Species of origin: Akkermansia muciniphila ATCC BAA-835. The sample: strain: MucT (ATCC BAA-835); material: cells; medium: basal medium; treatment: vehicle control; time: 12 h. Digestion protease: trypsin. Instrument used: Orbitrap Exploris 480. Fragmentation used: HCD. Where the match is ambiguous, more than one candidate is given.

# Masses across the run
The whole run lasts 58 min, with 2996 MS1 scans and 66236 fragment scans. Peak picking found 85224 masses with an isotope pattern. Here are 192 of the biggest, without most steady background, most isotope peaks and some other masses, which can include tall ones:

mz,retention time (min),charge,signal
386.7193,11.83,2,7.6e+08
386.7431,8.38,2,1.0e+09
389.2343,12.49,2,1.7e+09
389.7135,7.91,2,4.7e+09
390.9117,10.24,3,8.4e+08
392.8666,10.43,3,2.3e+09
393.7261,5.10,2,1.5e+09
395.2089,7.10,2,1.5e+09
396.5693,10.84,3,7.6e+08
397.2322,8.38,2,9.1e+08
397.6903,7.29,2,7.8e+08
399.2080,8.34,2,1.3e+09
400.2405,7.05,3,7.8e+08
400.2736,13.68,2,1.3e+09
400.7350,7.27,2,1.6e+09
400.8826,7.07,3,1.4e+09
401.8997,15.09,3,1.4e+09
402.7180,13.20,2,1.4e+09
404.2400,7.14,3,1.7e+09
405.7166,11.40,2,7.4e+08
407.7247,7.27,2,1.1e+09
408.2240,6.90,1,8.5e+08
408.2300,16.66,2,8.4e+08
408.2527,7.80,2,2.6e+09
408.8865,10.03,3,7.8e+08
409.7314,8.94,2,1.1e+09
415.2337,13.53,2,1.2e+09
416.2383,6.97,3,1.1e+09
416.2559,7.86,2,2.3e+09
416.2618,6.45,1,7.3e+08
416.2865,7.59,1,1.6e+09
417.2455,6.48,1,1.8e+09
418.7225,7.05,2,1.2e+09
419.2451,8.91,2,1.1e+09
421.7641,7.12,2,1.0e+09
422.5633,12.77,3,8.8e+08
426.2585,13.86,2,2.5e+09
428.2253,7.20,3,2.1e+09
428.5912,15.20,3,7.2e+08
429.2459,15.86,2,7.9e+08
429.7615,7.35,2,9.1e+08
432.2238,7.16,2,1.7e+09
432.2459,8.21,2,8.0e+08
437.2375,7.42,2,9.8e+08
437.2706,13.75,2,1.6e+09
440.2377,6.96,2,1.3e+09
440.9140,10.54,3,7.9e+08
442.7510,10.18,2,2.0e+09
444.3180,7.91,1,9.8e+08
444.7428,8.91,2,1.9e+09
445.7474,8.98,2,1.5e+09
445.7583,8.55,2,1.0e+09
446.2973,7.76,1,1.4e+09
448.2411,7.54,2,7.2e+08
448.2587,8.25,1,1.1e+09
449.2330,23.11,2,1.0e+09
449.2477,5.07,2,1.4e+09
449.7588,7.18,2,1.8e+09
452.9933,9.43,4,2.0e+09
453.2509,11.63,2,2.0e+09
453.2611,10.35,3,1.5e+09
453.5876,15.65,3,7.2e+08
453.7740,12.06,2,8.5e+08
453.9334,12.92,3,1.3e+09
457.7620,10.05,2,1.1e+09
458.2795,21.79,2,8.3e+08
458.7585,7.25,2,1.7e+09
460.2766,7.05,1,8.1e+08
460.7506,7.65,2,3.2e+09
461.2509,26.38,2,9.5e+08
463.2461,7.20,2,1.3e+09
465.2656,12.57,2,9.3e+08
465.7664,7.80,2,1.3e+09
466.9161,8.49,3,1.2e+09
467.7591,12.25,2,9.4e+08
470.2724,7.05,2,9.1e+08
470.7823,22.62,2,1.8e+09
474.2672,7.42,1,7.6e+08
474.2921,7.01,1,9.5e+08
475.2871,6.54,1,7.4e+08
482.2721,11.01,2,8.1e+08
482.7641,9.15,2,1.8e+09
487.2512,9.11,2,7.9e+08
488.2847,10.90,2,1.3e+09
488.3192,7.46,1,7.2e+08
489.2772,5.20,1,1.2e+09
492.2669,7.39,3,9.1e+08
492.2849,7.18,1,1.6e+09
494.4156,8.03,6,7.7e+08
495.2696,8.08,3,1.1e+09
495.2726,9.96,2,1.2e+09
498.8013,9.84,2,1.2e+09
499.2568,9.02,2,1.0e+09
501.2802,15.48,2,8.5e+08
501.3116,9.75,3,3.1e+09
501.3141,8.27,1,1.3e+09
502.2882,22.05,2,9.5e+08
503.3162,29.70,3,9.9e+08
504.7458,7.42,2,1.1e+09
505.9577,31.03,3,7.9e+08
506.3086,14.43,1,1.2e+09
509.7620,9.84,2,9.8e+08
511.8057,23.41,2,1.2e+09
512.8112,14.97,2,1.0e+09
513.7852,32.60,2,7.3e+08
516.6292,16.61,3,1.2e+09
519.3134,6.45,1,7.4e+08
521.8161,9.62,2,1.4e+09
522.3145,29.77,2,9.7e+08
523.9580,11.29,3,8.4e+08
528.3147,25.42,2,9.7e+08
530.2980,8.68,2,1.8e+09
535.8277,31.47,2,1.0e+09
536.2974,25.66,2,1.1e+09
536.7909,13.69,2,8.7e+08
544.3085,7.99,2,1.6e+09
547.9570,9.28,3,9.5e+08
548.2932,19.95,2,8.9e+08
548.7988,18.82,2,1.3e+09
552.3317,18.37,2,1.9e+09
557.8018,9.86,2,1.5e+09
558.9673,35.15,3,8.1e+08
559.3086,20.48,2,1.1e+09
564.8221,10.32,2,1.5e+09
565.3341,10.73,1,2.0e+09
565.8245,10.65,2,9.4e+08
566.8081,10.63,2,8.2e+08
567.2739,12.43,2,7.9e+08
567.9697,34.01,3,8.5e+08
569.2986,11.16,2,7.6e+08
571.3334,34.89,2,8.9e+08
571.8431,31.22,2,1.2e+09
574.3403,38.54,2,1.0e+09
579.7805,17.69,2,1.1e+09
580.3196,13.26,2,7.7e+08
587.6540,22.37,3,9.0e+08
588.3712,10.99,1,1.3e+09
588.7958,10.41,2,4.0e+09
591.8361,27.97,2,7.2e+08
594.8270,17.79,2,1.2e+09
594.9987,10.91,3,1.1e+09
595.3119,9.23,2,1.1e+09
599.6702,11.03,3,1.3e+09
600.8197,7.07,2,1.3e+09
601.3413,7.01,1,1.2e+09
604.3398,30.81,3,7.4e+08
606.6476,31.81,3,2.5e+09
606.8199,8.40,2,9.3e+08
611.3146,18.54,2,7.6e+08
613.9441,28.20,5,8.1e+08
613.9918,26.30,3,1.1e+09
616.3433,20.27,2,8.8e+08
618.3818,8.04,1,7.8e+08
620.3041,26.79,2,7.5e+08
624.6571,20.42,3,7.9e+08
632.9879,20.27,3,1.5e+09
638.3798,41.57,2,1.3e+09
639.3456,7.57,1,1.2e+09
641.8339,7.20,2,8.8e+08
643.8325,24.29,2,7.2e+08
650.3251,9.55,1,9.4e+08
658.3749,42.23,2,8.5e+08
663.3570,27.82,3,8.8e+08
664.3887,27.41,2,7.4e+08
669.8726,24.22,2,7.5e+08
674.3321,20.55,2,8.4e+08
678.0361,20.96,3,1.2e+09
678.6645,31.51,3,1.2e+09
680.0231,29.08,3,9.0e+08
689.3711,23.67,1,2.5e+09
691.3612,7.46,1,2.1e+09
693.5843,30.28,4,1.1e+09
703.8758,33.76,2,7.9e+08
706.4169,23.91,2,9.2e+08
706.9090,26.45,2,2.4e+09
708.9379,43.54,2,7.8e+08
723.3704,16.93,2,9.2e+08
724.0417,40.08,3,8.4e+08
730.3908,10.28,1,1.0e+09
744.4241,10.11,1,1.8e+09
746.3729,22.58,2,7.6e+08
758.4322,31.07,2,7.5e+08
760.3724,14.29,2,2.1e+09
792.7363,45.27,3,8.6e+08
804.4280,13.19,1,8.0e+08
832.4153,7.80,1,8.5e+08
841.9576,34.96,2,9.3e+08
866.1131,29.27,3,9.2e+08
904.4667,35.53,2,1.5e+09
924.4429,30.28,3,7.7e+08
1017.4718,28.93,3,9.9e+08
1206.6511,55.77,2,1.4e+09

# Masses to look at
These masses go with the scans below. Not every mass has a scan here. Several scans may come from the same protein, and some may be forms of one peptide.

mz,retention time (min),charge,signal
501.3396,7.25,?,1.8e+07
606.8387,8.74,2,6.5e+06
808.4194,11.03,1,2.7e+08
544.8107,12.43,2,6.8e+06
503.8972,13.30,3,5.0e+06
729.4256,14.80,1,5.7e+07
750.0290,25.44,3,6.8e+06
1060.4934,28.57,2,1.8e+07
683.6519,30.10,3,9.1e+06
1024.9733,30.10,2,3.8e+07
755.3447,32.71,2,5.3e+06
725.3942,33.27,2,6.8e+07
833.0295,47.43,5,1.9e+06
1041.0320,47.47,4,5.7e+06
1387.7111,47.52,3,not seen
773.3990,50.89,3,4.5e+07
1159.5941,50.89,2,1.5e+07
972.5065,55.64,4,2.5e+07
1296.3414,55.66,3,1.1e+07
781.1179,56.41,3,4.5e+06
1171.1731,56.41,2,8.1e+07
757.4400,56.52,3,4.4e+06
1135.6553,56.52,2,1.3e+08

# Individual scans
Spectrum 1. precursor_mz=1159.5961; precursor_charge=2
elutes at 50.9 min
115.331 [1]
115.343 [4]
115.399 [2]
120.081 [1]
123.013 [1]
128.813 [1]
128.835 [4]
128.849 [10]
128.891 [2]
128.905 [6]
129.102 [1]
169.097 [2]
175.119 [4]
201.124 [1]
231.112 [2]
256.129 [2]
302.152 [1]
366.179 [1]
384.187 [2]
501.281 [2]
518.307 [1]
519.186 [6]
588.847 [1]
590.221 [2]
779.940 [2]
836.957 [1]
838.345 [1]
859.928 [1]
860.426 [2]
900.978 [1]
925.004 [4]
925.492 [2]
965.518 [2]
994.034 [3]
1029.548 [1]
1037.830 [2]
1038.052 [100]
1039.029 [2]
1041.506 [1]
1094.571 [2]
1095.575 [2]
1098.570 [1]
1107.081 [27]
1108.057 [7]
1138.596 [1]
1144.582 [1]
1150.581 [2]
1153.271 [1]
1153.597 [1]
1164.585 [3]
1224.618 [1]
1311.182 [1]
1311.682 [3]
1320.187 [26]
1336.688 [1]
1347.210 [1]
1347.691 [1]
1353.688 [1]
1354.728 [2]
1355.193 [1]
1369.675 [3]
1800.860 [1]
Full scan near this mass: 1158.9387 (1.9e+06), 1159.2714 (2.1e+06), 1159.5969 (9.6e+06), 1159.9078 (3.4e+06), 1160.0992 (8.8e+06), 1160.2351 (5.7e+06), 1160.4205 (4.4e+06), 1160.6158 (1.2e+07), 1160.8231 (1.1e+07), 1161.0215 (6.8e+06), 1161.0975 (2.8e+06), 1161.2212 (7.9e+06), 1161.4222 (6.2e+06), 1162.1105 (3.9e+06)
Annotation:
- 175.119: y1 +R
- 518.307: y4 +PFV
- 965.518: y9
- 1094.571: y10 +E
- 1336.688: y12 +LE
- 925.004: y17(2+)
- 1038.052: y19(2+) +PE
- 1095.575: b11
- 1224.618: b12 +E
- 1800.860: b18
- 501.281: y4-NH3
- 1029.548: y19-NH3(2+)
- 1150.581: p-H2O(2+)
- 169.097: int AP
- 120.081: imm(F)
Candidate peptides: {"GADPESVGRLLEEAYAAAPFVR": "90%"}
Protein: N-acetyl-gamma-glutamyl-phosphate reductase (argC, B2UKZ6)

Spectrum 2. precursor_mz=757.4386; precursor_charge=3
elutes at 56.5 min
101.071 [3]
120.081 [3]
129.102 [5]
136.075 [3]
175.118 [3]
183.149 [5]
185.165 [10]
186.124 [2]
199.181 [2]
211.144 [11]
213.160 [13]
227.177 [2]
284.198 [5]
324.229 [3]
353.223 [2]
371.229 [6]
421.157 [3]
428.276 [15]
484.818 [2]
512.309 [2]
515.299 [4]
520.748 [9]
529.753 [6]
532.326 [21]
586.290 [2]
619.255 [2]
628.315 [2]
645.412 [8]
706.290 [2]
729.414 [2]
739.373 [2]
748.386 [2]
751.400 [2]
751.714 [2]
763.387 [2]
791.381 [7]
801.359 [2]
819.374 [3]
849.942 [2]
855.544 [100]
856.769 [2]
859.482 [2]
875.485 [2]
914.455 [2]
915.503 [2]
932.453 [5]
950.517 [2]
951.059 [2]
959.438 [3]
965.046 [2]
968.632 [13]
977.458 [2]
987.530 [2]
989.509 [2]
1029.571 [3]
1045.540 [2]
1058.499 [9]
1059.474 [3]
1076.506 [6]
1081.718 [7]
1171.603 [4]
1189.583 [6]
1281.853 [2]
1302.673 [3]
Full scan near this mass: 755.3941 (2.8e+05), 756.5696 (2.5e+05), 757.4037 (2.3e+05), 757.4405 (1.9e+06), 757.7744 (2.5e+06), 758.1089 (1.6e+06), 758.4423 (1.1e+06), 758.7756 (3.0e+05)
Annotation:
- 175.118: y1 +R
- 532.326: y4 +PLF
- 645.412: y5 +I
- 855.544: y7 +PL
- 428.276: y7(2+)
- 968.632: y8 +L
- 484.818: y8(2+)
- 1081.718: y9 +L
- 1281.853: y11 +SI
- 1029.571: y19(2+)
- 213.160: b2 +IV
- 284.198: b3 +A
- 371.229: b4 +S
- 628.315: b7 +PGC
- 791.381: b8 +Y
- 1076.506: b11 +PTS
- 1189.583: b12 +I
- 1302.673: b13 +L
- 515.299: y4-NH3
- 353.223: b4-H2O
- 1058.499: b11-H2O
- 1171.603: b12-H2O
- 185.165: a2
- 183.149: int LP-CO
- 199.181: int IL-CO
- 211.144: int LP
- 227.177: int IL
- 324.229: int LLP
- 421.157: int PGCY
- 512.309: int PTSIL
- 619.255: int PGCYPT
- 120.081: imm(F)
- 136.075: imm(Y)
Candidate peptides: {"IVASPGCYPTSILLPLIPLFR": "99%"}
Protein: N-acetyl-gamma-glutamyl-phosphate reductase (argC, B2UKZ6)

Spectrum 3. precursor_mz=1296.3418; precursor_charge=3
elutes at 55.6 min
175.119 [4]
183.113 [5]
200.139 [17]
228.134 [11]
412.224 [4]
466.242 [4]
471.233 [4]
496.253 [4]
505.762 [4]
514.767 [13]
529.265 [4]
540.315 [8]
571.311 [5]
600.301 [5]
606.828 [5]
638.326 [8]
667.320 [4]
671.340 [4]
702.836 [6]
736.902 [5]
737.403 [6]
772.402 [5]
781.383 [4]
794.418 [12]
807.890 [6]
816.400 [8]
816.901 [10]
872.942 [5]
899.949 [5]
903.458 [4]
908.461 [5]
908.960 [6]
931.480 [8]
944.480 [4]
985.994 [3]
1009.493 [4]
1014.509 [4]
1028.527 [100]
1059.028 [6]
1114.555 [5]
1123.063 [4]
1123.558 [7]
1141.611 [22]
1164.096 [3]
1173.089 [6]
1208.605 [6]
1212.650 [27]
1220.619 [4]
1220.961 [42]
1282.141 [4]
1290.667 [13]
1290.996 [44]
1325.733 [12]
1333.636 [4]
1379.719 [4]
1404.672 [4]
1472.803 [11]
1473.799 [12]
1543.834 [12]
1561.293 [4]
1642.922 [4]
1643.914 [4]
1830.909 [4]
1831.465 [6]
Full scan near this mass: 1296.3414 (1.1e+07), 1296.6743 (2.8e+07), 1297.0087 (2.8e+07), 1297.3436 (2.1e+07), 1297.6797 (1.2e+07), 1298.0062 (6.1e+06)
Annotation:
- 175.119: y1 +R
- 496.253: y4 +SYA
- 638.326: y6 +AA
- 794.418: y8 +GV
- 931.480: y9 +H
- 466.242: y9(2+)
- 1028.527: y10 +P
- 514.767: y10(2+)
- 1141.611: y11 +L
- 571.311: y11(2+)
- 1212.650: y12 +A
- 606.828: y12(2+)
- 1325.733: y13 +L
- 1472.803: y14 +F
- 736.902: y14(2+)
- 1543.834: y15 +A
- 1642.922: y16 +V
- 228.134: b2 +QV
- 816.400: b16(2+)
- 872.942: b17(2+) +I
- 908.461: b18(2+) +A
- 1123.063: b23(2+)
- 505.762: y10-H2O(2+)
- 600.301: b12-H2O(2+)
- 807.890: b16-NH3(2+)
- 899.949: b18-NH3(2+)
- 985.994: b20-NH3(2+)
- 1014.509: b21-NH3(2+)
- 200.139: a2
- 1290.667: p-NH3(3+)
- 540.315: int PGSGLK
- 737.403: y14(2+) iso1
- 816.901: b16(2+) iso1
- 908.960: b18(2+) iso1
- 1123.558: b23(2+) iso1
- 1290.996: p-NH3(3+) iso1
- 1473.799: y14 iso1
- 1643.914: y16 iso1
Candidate peptides: {"QVPGSGLKFTDSDVEAIAATGAEVAFLALPHGVAASYAR": "90%"}
Protein: N-acetyl-gamma-glutamyl-phosphate reductase (argC, B2UKZ6)

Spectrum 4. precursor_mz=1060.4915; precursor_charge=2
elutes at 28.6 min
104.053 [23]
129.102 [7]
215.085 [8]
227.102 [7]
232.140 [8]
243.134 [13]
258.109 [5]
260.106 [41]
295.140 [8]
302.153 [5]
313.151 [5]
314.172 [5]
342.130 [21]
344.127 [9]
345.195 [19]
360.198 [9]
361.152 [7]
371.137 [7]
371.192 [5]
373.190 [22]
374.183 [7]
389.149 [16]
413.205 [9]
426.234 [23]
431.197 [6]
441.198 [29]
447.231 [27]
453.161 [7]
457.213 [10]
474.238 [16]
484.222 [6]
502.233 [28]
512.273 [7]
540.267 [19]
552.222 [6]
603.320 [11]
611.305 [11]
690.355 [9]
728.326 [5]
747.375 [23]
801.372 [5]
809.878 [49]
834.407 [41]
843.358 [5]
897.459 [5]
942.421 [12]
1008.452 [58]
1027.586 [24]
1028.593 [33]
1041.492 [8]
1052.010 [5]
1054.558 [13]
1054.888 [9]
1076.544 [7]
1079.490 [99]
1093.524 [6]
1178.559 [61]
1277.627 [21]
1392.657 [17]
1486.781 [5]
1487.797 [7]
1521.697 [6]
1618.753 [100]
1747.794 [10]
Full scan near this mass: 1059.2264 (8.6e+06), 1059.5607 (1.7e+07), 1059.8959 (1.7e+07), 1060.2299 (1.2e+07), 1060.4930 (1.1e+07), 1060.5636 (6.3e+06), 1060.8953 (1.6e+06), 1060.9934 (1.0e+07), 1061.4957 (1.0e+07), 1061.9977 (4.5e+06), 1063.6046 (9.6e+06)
Annotation:
- 232.140: y2 +GR
- 360.198: y4 +GA
- 447.231: y5 +S
- 603.320: y7 +GV
- 690.355: y8 +S
- 747.375: y9 +G
- 834.407: y10 +S
- 1008.452: y11 +C[+71.0371]
- 1079.490: y12 +A
- 1178.559: y13 +V
- 1277.627: y14 +V
- 1392.657: y15 +D
- 1521.697: y16 +E
- 1618.753: y17 +P
- 809.878: y17(2+)
- 1747.794: y18 +E
- 260.106: b3 +AGM
- 373.190: b4 +L
- 502.233: b5 +E
- 728.326: b7 +PE
- 843.358: b8 +D
- 942.421: b9 +V
- 1041.492: b10 +V
- 801.372: y17-NH3(2+)
- 484.222: b5-H2O
- 345.195: a4
- 474.238: a5
- 227.102: int EP
- 243.134: int LE
- 302.153: int GML
- 314.172: int DVV
- 342.130: int PED
- 431.197: int GMLE
- 441.198: int PEDV
- 540.267: int PEDVV
- 611.305: int PEDVVA
- 104.053: imm(M)
Candidate peptides: {"AGMLEPEDVVAC[+71.0371]SGSGVSGAGR": "90%"}
Protein: N-acetyl-gamma-glutamyl-phosphate reductase (argC, B2UKZ6)

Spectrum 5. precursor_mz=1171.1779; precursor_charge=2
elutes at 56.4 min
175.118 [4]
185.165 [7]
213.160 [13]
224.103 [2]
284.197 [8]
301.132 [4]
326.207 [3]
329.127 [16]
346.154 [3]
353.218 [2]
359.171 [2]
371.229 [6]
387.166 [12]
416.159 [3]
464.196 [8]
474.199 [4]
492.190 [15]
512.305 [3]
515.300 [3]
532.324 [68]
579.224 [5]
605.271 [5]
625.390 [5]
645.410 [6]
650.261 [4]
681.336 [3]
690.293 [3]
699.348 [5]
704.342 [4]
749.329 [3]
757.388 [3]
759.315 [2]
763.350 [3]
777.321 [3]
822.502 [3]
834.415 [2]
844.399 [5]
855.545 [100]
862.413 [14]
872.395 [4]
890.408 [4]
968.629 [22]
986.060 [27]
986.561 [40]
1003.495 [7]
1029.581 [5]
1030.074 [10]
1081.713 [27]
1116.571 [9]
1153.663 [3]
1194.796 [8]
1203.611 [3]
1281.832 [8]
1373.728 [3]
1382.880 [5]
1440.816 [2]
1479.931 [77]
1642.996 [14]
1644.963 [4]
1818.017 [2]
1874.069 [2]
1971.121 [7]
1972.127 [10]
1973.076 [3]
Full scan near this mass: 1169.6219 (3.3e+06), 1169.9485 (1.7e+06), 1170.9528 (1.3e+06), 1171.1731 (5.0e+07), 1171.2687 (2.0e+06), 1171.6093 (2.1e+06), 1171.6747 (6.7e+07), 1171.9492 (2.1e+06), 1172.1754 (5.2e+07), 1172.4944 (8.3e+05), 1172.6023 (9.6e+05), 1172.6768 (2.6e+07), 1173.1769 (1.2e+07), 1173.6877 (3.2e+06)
Compared with scan 2, the neutral mass is about 71.05 Da heavier. The peaks in common include that scan's b4, y1, y4, y5, y7, y8, y9 and y11. Moved by the same mass: that scan's b7 to 699.348, b8 to 862.413, b13 to 1373.728.
Annotation:
- 175.118: y1 +R
- 532.324: y4 +PLF
- 645.410: y5 +I
- 855.545: y7 +PL
- 968.629: y8 +L
- 1081.713: y9 +L
- 1194.796: y10 +I
- 1281.832: y11 +S
- 1382.880: y12 +T
- 1479.931: y13 +P
- 1642.996: y14 +Y
- 1874.069: y16 +GC[+71.0371]
- 1971.121: y17 +P
- 986.060: y17(2+)
- 1029.581: y18(2+) +S
- 213.160: b2 +IV
- 284.197: b3 +A
- 371.229: b4 +S
- 699.348: b7 +PGC[+71.0371]
- 862.413: b8 +Y
- 1373.728: b13
- 515.300: y4-NH3
- 353.218: b4-H2O
- 681.336: b7-H2O
- 844.399: b8-H2O
- 185.165: a2
- 834.415: a8
- 329.127: int PGC[+71.0371]
- 416.159: int SPGC[+71.0371]
- 492.190: int PGC[+71.0371]Y
- 512.305: int PTSIL
- 625.390: int PTSILL
- 690.293: int PGC[+71.0371]YPT
- 986.561: y17(2+) iso1
- 1030.074: y18(2+) iso1
- 1972.127: y17 iso1
Candidate peptides: {"IVASPGC[+71.0371]YPTSILLPLIPLFR": "75%"}
Protein: N-acetyl-gamma-glutamyl-phosphate reductase (argC, B2UKZ6), if the peptide is right

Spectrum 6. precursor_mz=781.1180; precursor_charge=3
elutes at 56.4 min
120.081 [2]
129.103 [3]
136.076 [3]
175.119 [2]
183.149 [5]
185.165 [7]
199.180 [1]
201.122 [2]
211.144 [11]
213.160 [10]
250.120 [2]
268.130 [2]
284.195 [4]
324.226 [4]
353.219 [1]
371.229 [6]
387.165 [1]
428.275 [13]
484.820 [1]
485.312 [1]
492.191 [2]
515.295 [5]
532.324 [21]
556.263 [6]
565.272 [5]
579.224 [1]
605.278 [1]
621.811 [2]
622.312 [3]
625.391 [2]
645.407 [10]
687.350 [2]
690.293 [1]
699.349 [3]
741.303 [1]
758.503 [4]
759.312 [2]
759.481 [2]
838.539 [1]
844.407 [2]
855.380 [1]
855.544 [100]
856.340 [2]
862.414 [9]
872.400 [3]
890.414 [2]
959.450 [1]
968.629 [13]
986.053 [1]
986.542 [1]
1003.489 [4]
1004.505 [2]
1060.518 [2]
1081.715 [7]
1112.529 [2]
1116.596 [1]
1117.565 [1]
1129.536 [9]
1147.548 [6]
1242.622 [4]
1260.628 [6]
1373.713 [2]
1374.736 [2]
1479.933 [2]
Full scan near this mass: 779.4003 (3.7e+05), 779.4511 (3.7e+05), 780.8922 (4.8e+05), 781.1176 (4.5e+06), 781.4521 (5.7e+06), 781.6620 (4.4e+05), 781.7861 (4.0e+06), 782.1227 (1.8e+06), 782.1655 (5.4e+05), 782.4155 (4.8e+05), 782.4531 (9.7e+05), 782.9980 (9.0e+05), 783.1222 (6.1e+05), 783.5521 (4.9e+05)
Compared with scan 2, this peptide measures about 71.04 Da heavier. Recurring here: that scan's y1, y4, y5, y7, y7(2+), y8, y8(2+) and y9. Shifted by that mass: that scan's b7 to 699.349, b8 to 862.414, b11 to 1147.548, b12 to 1260.628, b13 to 1373.713.
Annotation:
- 175.119: y1 +R
- 532.324: y4 +PLF
- 645.407: y5 +I
- 855.544: y7 +PL
- 428.275: y7(2+)
- 968.629: y8 +L
- 484.820: y8(2+)
- 1081.715: y9 +L
- 1479.933: y13
- 986.053: y17(2+)
- 213.160: b2 +IV
- 284.195: b3 +A
- 371.229: b4 +S
- 699.349: b7 +PGC[+71.0371]
- 862.414: b8 +Y
- 1060.518: b10 +PT
- 1147.548: b11 +S
- 1260.628: b12 +I
- 1373.713: b13 +L
- 515.295: y4-NH3
- 353.219: b4-H2O
- 844.407: b8-H2O
- 1129.536: b11-H2O
- 1242.622: b12-H2O
- 185.165: a2
- 183.149: int LP-CO
- 201.122: int SI
- 211.144: int LP
- 324.226: int LLP
- 492.191: int PGC[+71.0371]Y
- 625.391: int PTSILL
- 690.293: int PGC[+71.0371]YPT
- 120.081: imm(F)
- 136.076: imm(Y)
Candidate peptides: {"IVASPGC[+71.0371]YPTSILLPLIPLFR": "70%"}
Protein: N-acetyl-gamma-glutamyl-phosphate reductase (argC, B2UKZ6), if the peptide is right

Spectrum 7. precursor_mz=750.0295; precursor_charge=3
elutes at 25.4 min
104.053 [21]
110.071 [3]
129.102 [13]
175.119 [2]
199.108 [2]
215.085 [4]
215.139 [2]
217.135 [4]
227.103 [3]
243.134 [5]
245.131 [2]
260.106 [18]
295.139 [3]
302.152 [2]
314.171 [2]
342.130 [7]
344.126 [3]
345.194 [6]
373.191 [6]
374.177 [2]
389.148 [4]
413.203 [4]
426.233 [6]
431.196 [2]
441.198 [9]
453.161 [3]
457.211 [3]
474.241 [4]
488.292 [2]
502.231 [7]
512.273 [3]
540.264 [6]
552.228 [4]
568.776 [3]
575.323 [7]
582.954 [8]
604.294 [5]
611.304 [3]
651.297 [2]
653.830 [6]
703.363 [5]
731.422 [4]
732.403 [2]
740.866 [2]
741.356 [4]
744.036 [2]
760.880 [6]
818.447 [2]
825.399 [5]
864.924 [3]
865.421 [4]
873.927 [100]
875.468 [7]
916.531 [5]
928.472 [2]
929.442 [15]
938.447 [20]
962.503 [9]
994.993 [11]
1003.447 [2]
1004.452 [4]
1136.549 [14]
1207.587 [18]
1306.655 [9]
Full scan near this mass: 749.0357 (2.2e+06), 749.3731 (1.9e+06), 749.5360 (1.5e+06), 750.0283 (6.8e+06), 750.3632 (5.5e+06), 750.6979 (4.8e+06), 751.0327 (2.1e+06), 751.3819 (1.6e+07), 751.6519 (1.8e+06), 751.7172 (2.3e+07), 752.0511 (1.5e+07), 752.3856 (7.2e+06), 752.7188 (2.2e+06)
Compared with scan 4, the neutral mass is about 128.10 Da heavier. Shared peaks include that scan's b3, b4 and b5. Moved by the same mass: that scan's y4 to 488.292 (y5 here), y5 to 575.323 (y6 here), y7 to 731.422 (y8 here), y8 to 818.447 (y9 here), y9 to 875.468 (y10 here).
Annotation:
- 488.292: y5
- 575.323: y6 +S
- 731.422: y8 +GV
- 818.447: y9 +S
- 875.468: y10 +G
- 962.503: y11 +S
- 1136.549: y12 +C[+71.0371]
- 568.776: y12(2+)
- 1207.587: y13 +A
- 604.294: y13(2+)
- 1306.655: y14 +V
- 653.830: y14(2+)
- 703.363: y15(2+) +V
- 760.880: y16(2+) +D
- 825.399: y17(2+) +E
- 873.927: y18(2+) +P
- 938.447: y19(2+) +E
- 994.993: y20(2+) +L
- 260.106: b3 +AGM
- 373.191: b4 +L
- 502.231: b5 +E
- 129.102: y1-H2O
- 864.924: y18-H2O(2+)
- 865.421: y18-NH3(2+)
- 929.442: y19-H2O(2+)
- 345.194: a4
- 474.241: a5
- 199.108: int EP-CO
- 215.139: int LE-CO
- 217.135: int ML-CO
- 227.103: int EP
- 243.134: int LE
- 245.131: int ML
- 302.152: int GML
- 314.171: int DVV
- 342.130: int PED
- 374.177: int MLE
- 431.196: int GMLE
- 441.198: int PEDV
- 540.264: int PEDVV
- 611.304: int PEDVVA
- 104.053: imm(M)
Candidate peptides: {"AGMLEPEDVVAC[+71.0371]SGSGVSGAGRK": "90%"}
Protein: N-acetyl-gamma-glutamyl-phosphate reductase (argC, B2UKZ6)

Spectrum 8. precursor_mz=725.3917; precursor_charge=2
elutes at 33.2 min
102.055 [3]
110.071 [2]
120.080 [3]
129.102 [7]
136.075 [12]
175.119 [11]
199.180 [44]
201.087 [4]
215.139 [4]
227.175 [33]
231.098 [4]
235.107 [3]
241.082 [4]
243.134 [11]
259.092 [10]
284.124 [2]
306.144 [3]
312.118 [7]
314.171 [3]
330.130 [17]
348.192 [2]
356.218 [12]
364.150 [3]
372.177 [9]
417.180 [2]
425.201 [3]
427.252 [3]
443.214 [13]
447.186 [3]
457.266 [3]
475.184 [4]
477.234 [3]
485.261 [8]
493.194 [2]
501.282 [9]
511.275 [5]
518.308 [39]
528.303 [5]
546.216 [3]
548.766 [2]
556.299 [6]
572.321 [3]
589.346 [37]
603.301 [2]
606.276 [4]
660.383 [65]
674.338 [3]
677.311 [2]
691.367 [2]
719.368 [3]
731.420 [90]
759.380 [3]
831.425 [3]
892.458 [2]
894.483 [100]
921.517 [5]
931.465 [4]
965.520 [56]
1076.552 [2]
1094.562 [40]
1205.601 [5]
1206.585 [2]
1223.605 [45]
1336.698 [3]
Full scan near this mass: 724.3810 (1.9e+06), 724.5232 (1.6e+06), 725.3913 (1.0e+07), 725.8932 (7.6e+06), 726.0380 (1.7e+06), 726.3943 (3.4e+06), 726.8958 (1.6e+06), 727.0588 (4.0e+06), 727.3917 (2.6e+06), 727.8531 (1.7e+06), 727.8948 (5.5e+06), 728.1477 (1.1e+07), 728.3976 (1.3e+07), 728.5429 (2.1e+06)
Relative to scan 1, this peptide measures about 868.41 Da lighter. Shared peaks include that scan's y1, y4, y9, y10 and y12. Moved by the same mass: that scan's b12 to 356.218 (b3 here).
Annotation:
- 175.119: y1 +R
- 518.308: y4 +PFV
- 589.346: y5 +A
- 660.383: y6 +A
- 731.420: y7 +A
- 894.483: y8 +Y
- 965.520: y9 +A
- 1094.562: y10 +E
- 1223.605: y11 +E
- 1336.698: y12 +L
- 227.175: b2 +LL
- 356.218: b3 +E
- 485.261: b4 +E
- 556.299: b5 +A
- 501.282: y4-NH3
- 572.321: y5-NH3
- 1076.552: y10-H2O
- 1205.601: y11-H2O
- 1206.585: y11-NH3
- 603.301: y11-H2O(2+)
- 199.180: a2
- 457.266: a4
- 528.303: a5
- 201.087: int EA
- 215.139: int LE-CO
- 231.098: int EE-CO
- 235.107: int AY
- 241.082: int EE-H2O
- 243.134: int LE
- 259.092: int EE
- 306.144: int AYA
- 312.118: int EEA-H2O
- 330.130: int EEA
- 364.150: int EAY
- 372.177: int LEE
- 443.214: int LEEA
- 493.194: int EEAY
- 102.055: imm(E)
- 120.080: imm(F)
- 136.075: imm(Y)
Candidate peptides: {"LLEEAYAAAPFVR": "99%"}
Protein: N-acetyl-gamma-glutamyl-phosphate reductase (argC, B2UKZ6)

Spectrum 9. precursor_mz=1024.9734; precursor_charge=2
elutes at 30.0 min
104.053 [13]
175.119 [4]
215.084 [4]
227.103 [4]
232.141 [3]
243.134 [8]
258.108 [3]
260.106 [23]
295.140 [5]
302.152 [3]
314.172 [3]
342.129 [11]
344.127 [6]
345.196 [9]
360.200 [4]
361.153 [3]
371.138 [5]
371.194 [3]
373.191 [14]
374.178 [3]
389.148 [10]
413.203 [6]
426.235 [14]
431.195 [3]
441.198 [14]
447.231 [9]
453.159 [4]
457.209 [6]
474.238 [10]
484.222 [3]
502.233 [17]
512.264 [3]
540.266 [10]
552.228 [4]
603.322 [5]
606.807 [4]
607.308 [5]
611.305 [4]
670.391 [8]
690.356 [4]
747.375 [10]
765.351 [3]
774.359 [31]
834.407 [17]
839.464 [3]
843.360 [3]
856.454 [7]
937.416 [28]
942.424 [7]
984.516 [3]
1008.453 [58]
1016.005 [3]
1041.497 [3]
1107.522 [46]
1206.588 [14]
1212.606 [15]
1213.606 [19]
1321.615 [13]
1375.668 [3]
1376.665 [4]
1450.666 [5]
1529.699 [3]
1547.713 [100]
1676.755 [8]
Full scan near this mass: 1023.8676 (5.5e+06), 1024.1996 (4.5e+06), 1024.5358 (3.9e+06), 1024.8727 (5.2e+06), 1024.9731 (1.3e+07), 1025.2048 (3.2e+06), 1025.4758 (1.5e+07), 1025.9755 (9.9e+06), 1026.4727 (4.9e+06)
Relative to scan 4, the neutral mass is about 71.04 Da lighter. Shared peaks include that scan's b10, y2, y4, y5, y7, y8, y9 and y10. Moved by the same mass: that scan's y11 to 937.416, y12 to 1008.453, y13 to 1107.522, y14 to 1206.588, y15 to 1321.615.
Annotation:
- 175.119: y1 +R
- 232.141: y2 +G
- 360.200: y4 +GA
- 447.231: y5 +S
- 603.322: y7 +GV
- 690.356: y8 +S
- 747.375: y9 +G
- 834.407: y10 +S
- 937.416: y11 +C
- 1008.453: y12 +A
- 1107.522: y13 +V
- 1206.588: y14 +V
- 1321.615: y15 +D
- 1450.666: y16 +E
- 1547.713: y17 +P
- 774.359: y17(2+)
- 1676.755: y18 +E
- 260.106: b3 +AGM
- 373.191: b4 +L
- 502.233: b5 +E
- 843.360: b8 +PED
- 942.424: b9 +V
- 1041.497: b10 +V
- 1529.699: y17-H2O
- 765.351: y17-H2O(2+)
- 484.222: b5-H2O
- 345.196: a4
- 474.238: a5
- 227.103: int EP
- 243.134: int LE
- 302.152: int GML
- 314.172: int DVV
- 342.129: int PED
- 361.153: int VACS
- 431.195: int GMLE
- 441.198: int PEDV
- 540.266: int PEDVV
- 611.305: int PEDVVA
- 104.053: imm(M)
Candidate peptides: {"AGMLEPEDVVACSGSGVSGAGR": "99%"}
Protein: N-acetyl-gamma-glutamyl-phosphate reductase (argC, B2UKZ6)
Probably mixed in: QKHLKFDVILANGTEYPMQGEPVAIDR/3 at m/z 1023.86, with y6 670.391, y8 856.454, y9 984.516, y11 1212.606, y12 1375.668

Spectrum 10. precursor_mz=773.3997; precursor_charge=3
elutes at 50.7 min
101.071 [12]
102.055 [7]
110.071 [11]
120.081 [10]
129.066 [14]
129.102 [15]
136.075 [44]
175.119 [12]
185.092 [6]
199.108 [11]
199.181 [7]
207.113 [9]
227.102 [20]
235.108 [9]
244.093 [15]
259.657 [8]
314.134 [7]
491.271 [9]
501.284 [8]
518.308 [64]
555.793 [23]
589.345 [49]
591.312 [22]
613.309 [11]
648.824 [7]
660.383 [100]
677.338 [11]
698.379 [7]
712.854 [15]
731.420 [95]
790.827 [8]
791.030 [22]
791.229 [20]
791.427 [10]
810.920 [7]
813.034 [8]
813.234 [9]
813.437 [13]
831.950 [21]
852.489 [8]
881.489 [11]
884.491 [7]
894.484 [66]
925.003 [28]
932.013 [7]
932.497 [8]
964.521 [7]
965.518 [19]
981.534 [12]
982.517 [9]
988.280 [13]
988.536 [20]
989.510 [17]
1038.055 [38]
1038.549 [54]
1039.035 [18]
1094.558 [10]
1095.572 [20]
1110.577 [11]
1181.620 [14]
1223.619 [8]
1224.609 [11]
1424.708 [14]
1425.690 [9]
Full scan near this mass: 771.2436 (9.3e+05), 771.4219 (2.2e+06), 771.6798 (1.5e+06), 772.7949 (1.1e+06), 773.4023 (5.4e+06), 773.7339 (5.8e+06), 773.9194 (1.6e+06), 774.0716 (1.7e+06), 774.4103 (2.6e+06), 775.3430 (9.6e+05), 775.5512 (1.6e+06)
Same neutral mass as scan 1, in a different charge state and at about the same time. The peaks in common include that scan's b11, b12, y1, y4, y9, y10, y17(2+) and y19(2+).
Annotation:
- 175.119: y1 +R
- 518.308: y4 +PFV
- 259.657: y4(2+)
- 589.345: y5 +A
- 660.383: y6 +A
- 731.420: y7 +A
- 894.484: y8 +Y
- 965.518: y9 +A
- 1094.558: y10 +E
- 1223.619: y11 +E
- 831.950: y15(2+)
- 881.489: y16(2+) +V
- 925.003: y17(2+) +S
- 989.510: y18(2+) +E
- 1038.055: y19(2+) +P
- 129.066: b2 +GA
- 244.093: b3 +D
- 1095.572: b11
- 1224.609: b12 +E
- 677.338: b13(2+) +E
- 1424.708: b14 +A
- 712.854: b14(2+)
- 501.284: y4-NH3
- 101.071: a2
- 199.108: int PE-CO
- 207.113: int AY-CO
- 227.102: int PE
- 235.108: int AY
- 314.134: int PES
- 102.055: imm(E)
- 120.081: imm(F)
- 136.075: imm(Y)
- 1038.549: y19(2+) iso1
Candidate peptides: {"GADPESVGRLLEEAYAAAPFVR": "99%"}
Protein: N-acetyl-gamma-glutamyl-phosphate reductase (argC, B2UKZ6)

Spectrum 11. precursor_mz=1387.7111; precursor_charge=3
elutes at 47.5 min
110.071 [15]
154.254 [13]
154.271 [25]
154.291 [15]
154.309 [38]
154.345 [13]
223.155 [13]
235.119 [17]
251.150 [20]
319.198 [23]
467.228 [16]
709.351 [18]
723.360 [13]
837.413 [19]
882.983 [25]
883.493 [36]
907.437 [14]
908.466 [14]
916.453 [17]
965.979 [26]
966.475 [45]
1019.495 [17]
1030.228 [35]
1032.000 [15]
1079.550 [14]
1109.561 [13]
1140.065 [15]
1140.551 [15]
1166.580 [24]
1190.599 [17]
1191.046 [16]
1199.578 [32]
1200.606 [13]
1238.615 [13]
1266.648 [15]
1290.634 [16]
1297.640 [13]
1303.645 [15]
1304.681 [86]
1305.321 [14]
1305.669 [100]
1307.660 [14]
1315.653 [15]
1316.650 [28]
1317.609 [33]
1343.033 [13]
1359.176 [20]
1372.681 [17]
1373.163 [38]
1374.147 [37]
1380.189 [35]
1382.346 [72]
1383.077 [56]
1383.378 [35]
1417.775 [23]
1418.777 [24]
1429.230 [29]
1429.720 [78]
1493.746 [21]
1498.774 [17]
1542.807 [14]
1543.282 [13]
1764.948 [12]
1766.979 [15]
Annotation:
- 319.198: y3 +TAK
- 723.360: y7
- 1304.681: y13
- 1417.775: y14 +I
- 1764.948: y17 +PHL
- 882.983: y17(2+)
- 1429.720: y28(2+)
- 251.150: b2 +HL
- 467.228: b4 +SE
- 709.351: b6 +IE
- 837.413: b7 +Q
- 1079.550: b9 +EL
- 1166.580: b10 +S
- 1303.645: b11 +H
- 916.453: b17(2+)
- 965.979: b18(2+) +V
- 1372.681: b25(2+)
- 1429.230: b26(2+) +I
- 1190.599: y12-NH3
- 907.437: b17-H2O(2+)
- 1238.615: b23-H2O(2+)
- 223.155: a2
- 110.071: imm(H)
- 883.493: y17(2+) iso1
- 966.475: b18(2+) iso1
- 1418.777: y14 iso1
Candidate peptides: {"HLSEIEQELSHAAGETVVMSFTPHLIPVNTGICSTITAK": "90%"}
Protein: N-acetyl-gamma-glutamyl-phosphate reductase (argC, B2UKZ6)

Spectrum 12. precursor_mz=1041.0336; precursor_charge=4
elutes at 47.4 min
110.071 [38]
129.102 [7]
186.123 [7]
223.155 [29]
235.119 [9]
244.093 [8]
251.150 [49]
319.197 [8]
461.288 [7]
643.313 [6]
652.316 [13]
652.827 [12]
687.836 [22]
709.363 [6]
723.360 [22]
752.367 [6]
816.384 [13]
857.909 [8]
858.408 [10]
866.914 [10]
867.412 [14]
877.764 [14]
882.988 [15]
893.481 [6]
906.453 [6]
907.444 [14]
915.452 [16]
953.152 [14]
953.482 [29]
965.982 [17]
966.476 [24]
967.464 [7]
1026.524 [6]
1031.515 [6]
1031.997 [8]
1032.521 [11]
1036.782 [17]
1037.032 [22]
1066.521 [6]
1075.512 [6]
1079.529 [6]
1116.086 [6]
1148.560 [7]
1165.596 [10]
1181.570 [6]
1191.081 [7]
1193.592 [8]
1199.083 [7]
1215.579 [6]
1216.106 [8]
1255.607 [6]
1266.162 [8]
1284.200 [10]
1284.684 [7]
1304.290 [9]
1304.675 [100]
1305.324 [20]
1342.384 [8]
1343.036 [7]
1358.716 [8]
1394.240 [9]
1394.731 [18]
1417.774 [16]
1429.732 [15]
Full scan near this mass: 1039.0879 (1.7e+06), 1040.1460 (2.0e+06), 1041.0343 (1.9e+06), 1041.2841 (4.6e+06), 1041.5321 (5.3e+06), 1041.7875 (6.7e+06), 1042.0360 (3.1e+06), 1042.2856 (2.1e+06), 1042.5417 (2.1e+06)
The same neutral mass as scan 11, at another charge and at about the same time. Shared peaks include that scan's b9, b18(2+), y3, y7, y13, y14, y17(2+) and y28(2+).
Annotation:
- 319.197: y3 +TAK
- 723.360: y7
- 893.481: y9 +GI
- 1304.675: y13
- 1417.774: y14 +I
- 882.988: y17(2+) +PHL
- 1116.086: y21(2+)
- 1165.596: y22(2+) +V
- 1358.716: y26(2+)
- 1394.240: y27(2+) +A
- 1429.732: y28(2+) +A
- 953.482: y28(3+)
- 251.150: b2 +HL
- 709.363: b6
- 1079.529: b9 +QEL
- 652.316: b11(2+) +SH
- 687.836: b12(2+) +A
- 816.384: b15(2+) +AGE
- 866.914: b16(2+) +T
- 965.982: b18(2+) +VV
- 1031.515: b19(2+) +M
- 1148.560: b21(2+) +SF
- 1199.083: b22(2+) +T
- 877.764: b24(3+) +PH
- 915.452: b25(3+) +L
- 953.152: b26(3+) +I
- 129.102: y1-H2O
- 643.313: b11-H2O(2+)
- 857.909: b16-H2O(2+)
- 858.408: b16-NH3(2+)
- 907.444: b17-H2O(2+)
- 1066.521: b20-NH3(2+)
- 223.155: a2
- 1036.782: p-NH3(4+)
- 235.119: int PH
- 461.288: int PHLI
- 110.071: imm(H)
- 867.412: b16(2+) iso1
- 966.476: b18(2+) iso1
- 1037.032: p-NH3(4+) iso1
- 1394.731: y27(2+) iso1
Candidate peptides: {"HLSEIEQELSHAAGETVVMSFTPHLIPVNTGICSTITAK": "99%"}
Protein: N-acetyl-gamma-glutamyl-phosphate reductase (argC, B2UKZ6)

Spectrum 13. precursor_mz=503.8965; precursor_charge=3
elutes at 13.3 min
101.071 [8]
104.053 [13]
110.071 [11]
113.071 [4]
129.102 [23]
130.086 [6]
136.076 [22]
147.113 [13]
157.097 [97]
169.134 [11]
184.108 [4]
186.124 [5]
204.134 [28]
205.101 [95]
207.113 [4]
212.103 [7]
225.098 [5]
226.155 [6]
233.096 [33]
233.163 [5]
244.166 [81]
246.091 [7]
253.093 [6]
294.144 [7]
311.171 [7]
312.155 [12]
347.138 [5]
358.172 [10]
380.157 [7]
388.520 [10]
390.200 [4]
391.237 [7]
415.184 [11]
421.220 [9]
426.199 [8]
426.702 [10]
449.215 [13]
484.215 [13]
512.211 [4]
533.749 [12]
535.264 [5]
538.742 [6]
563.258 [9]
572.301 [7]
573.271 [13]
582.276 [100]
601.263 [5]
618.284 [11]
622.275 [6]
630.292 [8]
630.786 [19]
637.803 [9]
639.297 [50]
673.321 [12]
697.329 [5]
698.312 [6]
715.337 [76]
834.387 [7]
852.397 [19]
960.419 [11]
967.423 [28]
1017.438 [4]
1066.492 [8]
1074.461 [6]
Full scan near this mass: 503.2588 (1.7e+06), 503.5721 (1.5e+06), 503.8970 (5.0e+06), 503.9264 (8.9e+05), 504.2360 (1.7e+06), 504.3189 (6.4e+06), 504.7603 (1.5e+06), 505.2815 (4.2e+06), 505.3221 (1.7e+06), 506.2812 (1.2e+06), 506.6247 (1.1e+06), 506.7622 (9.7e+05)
Annotation:
- 960.419: b9
- 639.297: y11-NH3(2+)
- 136.076: imm(Y)
Candidate peptides: {"TNCVDIGWAYDPR": "60%"}
Protein: N-acetyl-gamma-glutamyl-phosphate reductase (argC, B2UKZ6), if the peptide is right

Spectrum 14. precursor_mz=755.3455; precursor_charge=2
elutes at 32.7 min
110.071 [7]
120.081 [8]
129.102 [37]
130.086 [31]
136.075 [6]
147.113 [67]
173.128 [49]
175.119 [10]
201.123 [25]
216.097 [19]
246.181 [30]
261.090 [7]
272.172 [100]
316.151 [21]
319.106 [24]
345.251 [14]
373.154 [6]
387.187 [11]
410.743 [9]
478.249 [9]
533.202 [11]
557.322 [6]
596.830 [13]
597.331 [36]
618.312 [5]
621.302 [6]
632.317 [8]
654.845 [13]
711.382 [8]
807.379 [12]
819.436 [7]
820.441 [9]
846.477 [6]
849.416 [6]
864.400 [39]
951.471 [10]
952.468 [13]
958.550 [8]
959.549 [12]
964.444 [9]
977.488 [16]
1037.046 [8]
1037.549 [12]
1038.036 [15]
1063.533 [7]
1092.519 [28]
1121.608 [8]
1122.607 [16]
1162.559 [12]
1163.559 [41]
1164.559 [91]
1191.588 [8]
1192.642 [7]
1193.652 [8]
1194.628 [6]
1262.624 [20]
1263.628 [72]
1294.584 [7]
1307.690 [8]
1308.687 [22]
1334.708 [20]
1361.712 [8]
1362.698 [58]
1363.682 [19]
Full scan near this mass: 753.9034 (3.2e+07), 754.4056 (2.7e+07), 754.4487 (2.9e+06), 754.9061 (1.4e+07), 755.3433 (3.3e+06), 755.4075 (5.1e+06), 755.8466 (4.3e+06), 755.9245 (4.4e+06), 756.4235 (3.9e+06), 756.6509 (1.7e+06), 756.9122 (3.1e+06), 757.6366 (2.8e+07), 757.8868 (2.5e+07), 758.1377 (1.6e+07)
Annotation:
- 175.119: y1 +R
- 272.172: y2 +P
- 621.302: y5 +AYD
- 807.379: y6 +W
- 864.400: y7 +G
- 977.488: y8 +I
- 1092.519: y9 +D
- 1191.588: y10 +V
- 1294.584: y11 +C
- 216.097: b2 +TN
- 319.106: b3 +C
- 533.202: b5 +VD
- 136.075: imm(Y)
Candidate peptides: {"TNCVDIGWAYDPR": "99%"}
Protein: N-acetyl-gamma-glutamyl-phosphate reductase (argC, B2UKZ6)
Probably mixed in: SLDAYLRMPDVVK/2 at m/z 753.90, with y1 147.113, b2 201.123, y2 246.181, b3 316.151, y3 345.251, b4 387.187, b7 819.436, b10 1162.559

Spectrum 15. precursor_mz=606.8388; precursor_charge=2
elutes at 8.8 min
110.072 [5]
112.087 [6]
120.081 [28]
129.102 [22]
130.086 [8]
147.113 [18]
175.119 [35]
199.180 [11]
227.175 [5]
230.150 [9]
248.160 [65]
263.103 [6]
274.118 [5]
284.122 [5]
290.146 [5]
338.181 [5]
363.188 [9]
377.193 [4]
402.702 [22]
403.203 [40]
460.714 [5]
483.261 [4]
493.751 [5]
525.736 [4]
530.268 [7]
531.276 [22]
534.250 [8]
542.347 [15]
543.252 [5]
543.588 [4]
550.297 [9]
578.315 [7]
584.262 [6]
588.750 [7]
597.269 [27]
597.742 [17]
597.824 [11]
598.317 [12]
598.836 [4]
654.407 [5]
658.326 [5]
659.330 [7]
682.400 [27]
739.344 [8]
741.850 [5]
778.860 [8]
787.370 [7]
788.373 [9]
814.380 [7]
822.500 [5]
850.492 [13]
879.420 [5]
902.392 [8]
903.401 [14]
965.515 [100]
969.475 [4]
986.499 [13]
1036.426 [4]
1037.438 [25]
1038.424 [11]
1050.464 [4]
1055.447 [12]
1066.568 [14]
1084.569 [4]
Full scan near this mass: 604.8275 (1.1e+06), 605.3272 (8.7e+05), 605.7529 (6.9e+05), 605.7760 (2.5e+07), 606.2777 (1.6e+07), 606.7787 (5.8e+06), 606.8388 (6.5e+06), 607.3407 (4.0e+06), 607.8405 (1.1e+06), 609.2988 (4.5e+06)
Annotation:
- 147.113: y1 +K
- 248.160: y2 +T
- 363.188: y3 +D
- 531.276: y5 +PA
- 659.330: y6 +Q
- 986.499: y9 +GRN
- 493.751: y9(2+)
- 550.297: y10(2+) +L
- 227.175: b2 +LL
- 682.400: b6
- 850.492: b8 +PA
- 965.515: b9 +D
- 483.261: b9(2+)
- 1066.568: b10 +T
- 129.102: y1-H2O
- 130.086: y1-NH3
- 230.150: y2-H2O
- 969.475: y9-NH3
- 199.180: a2
- 654.407: a6
- 284.122: int PAD
- 112.087: imm(R-NH3)
Candidate peptides: {"LLGRNQPADTK": "99%"}
Protein: N-acetyl-gamma-glutamyl-phosphate reductase (argC, B2UKZ6)

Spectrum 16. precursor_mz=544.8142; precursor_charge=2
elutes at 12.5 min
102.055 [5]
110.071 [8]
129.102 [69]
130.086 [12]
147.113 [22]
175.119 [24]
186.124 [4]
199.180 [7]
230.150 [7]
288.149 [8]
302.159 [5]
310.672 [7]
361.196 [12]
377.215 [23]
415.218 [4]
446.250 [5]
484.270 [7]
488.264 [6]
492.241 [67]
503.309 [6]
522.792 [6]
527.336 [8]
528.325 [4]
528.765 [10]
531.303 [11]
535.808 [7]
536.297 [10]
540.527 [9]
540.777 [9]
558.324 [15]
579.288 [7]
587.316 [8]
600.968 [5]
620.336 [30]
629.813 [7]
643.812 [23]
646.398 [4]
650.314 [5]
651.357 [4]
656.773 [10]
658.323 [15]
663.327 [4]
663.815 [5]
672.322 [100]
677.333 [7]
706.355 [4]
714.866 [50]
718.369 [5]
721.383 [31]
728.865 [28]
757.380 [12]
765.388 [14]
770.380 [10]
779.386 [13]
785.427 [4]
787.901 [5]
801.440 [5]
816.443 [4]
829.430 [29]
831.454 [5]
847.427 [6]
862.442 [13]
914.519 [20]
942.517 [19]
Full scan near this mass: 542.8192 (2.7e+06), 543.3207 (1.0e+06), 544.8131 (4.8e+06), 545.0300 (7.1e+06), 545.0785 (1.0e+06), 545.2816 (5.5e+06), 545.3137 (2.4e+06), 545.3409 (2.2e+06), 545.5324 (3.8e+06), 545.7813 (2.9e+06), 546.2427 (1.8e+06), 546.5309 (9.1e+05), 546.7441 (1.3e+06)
Annotation:
- 147.113: y1 +K
- 558.324: y6
- 531.303: b4
- 829.430: b8
- 415.218: b8(2+)
- 942.517: b9 +L
- 129.102: y1-H2O
- 130.086: y1-NH3
- 503.309: a4
- 801.440: a8
- 914.519: a9
- 535.808: p-H2O(2+)
- 536.297: p-NH3(2+)
Candidate peptides: {"FRQVPGSGLK": "90%"}
Protein: N-acetyl-gamma-glutamyl-phosphate reductase (argC, B2UKZ6)
Probably mixed in: RMPVTAERDTEGITKDTTR/4 at m/z 545.03, with y1 175.119, b2 288.149, y3 377.215, b4 484.270, y4 492.241, y5 620.336, y6 721.383

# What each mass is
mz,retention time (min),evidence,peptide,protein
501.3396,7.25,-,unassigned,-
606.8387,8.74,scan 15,LLGRNQPADTK,argC
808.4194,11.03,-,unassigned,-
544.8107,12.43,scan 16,FRQVPGSGLK,argC
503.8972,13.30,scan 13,TNCVDIGWAYDPR (uncertain),"argC, if the peptide is right"
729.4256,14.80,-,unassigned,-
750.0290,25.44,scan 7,AGMLEPEDVVAC[+71.0371]SGSGVSGAGRK,argC
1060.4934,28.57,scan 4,AGMLEPEDVVAC[+71.0371]SGSGVSGAGR,argC
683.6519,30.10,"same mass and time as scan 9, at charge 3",AGMLEPEDVVACSGSGVSGAGR,argC
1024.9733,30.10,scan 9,AGMLEPEDVVACSGSGVSGAGR,argC
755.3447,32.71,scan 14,TNCVDIGWAYDPR,argC
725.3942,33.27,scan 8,LLEEAYAAAPFVR,argC
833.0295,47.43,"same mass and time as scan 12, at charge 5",HLSEIEQELSHAAGETVVMSFTPHLIPVNTGICSTITAK,argC
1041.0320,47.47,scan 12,HLSEIEQELSHAAGETVVMSFTPHLIPVNTGICSTITAK,argC
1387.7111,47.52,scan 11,HLSEIEQELSHAAGETVVMSFTPHLIPVNTGICSTITAK,argC
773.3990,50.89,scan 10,GADPESVGRLLEEAYAAAPFVR,argC
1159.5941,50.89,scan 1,GADPESVGRLLEEAYAAAPFVR,argC
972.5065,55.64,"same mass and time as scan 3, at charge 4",QVPGSGLKFTDSDVEAIAATGAEVAFLALPHGVAASYAR,argC
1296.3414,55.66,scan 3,QVPGSGLKFTDSDVEAIAATGAEVAFLALPHGVAASYAR,argC
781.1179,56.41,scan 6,IVASPGC[+71.0371]YPTSILLPLIPLFR (uncertain),"argC, if the peptide is right"
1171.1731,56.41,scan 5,IVASPGC[+71.0371]YPTSILLPLIPLFR (uncertain),"argC, if the peptide is right"
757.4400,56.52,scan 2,IVASPGCYPTSILLPLIPLFR,argC
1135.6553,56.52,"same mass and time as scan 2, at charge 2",IVASPGCYPTSILLPLIPLFR,argC

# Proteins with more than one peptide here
- Scans 1, 2, 3, 4, 7, 8, 9, 10, 11, 12, 14, 15 and 16: 10 peptides of N-acetyl-gamma-glutamyl-phosphate reductase (argC, B2UKZ6). These scans cover residues 51-91, 149-192, 216-254, 258-290 and 295-307 of its 347 residues. Scans 5, 6 and 13 may belong here too.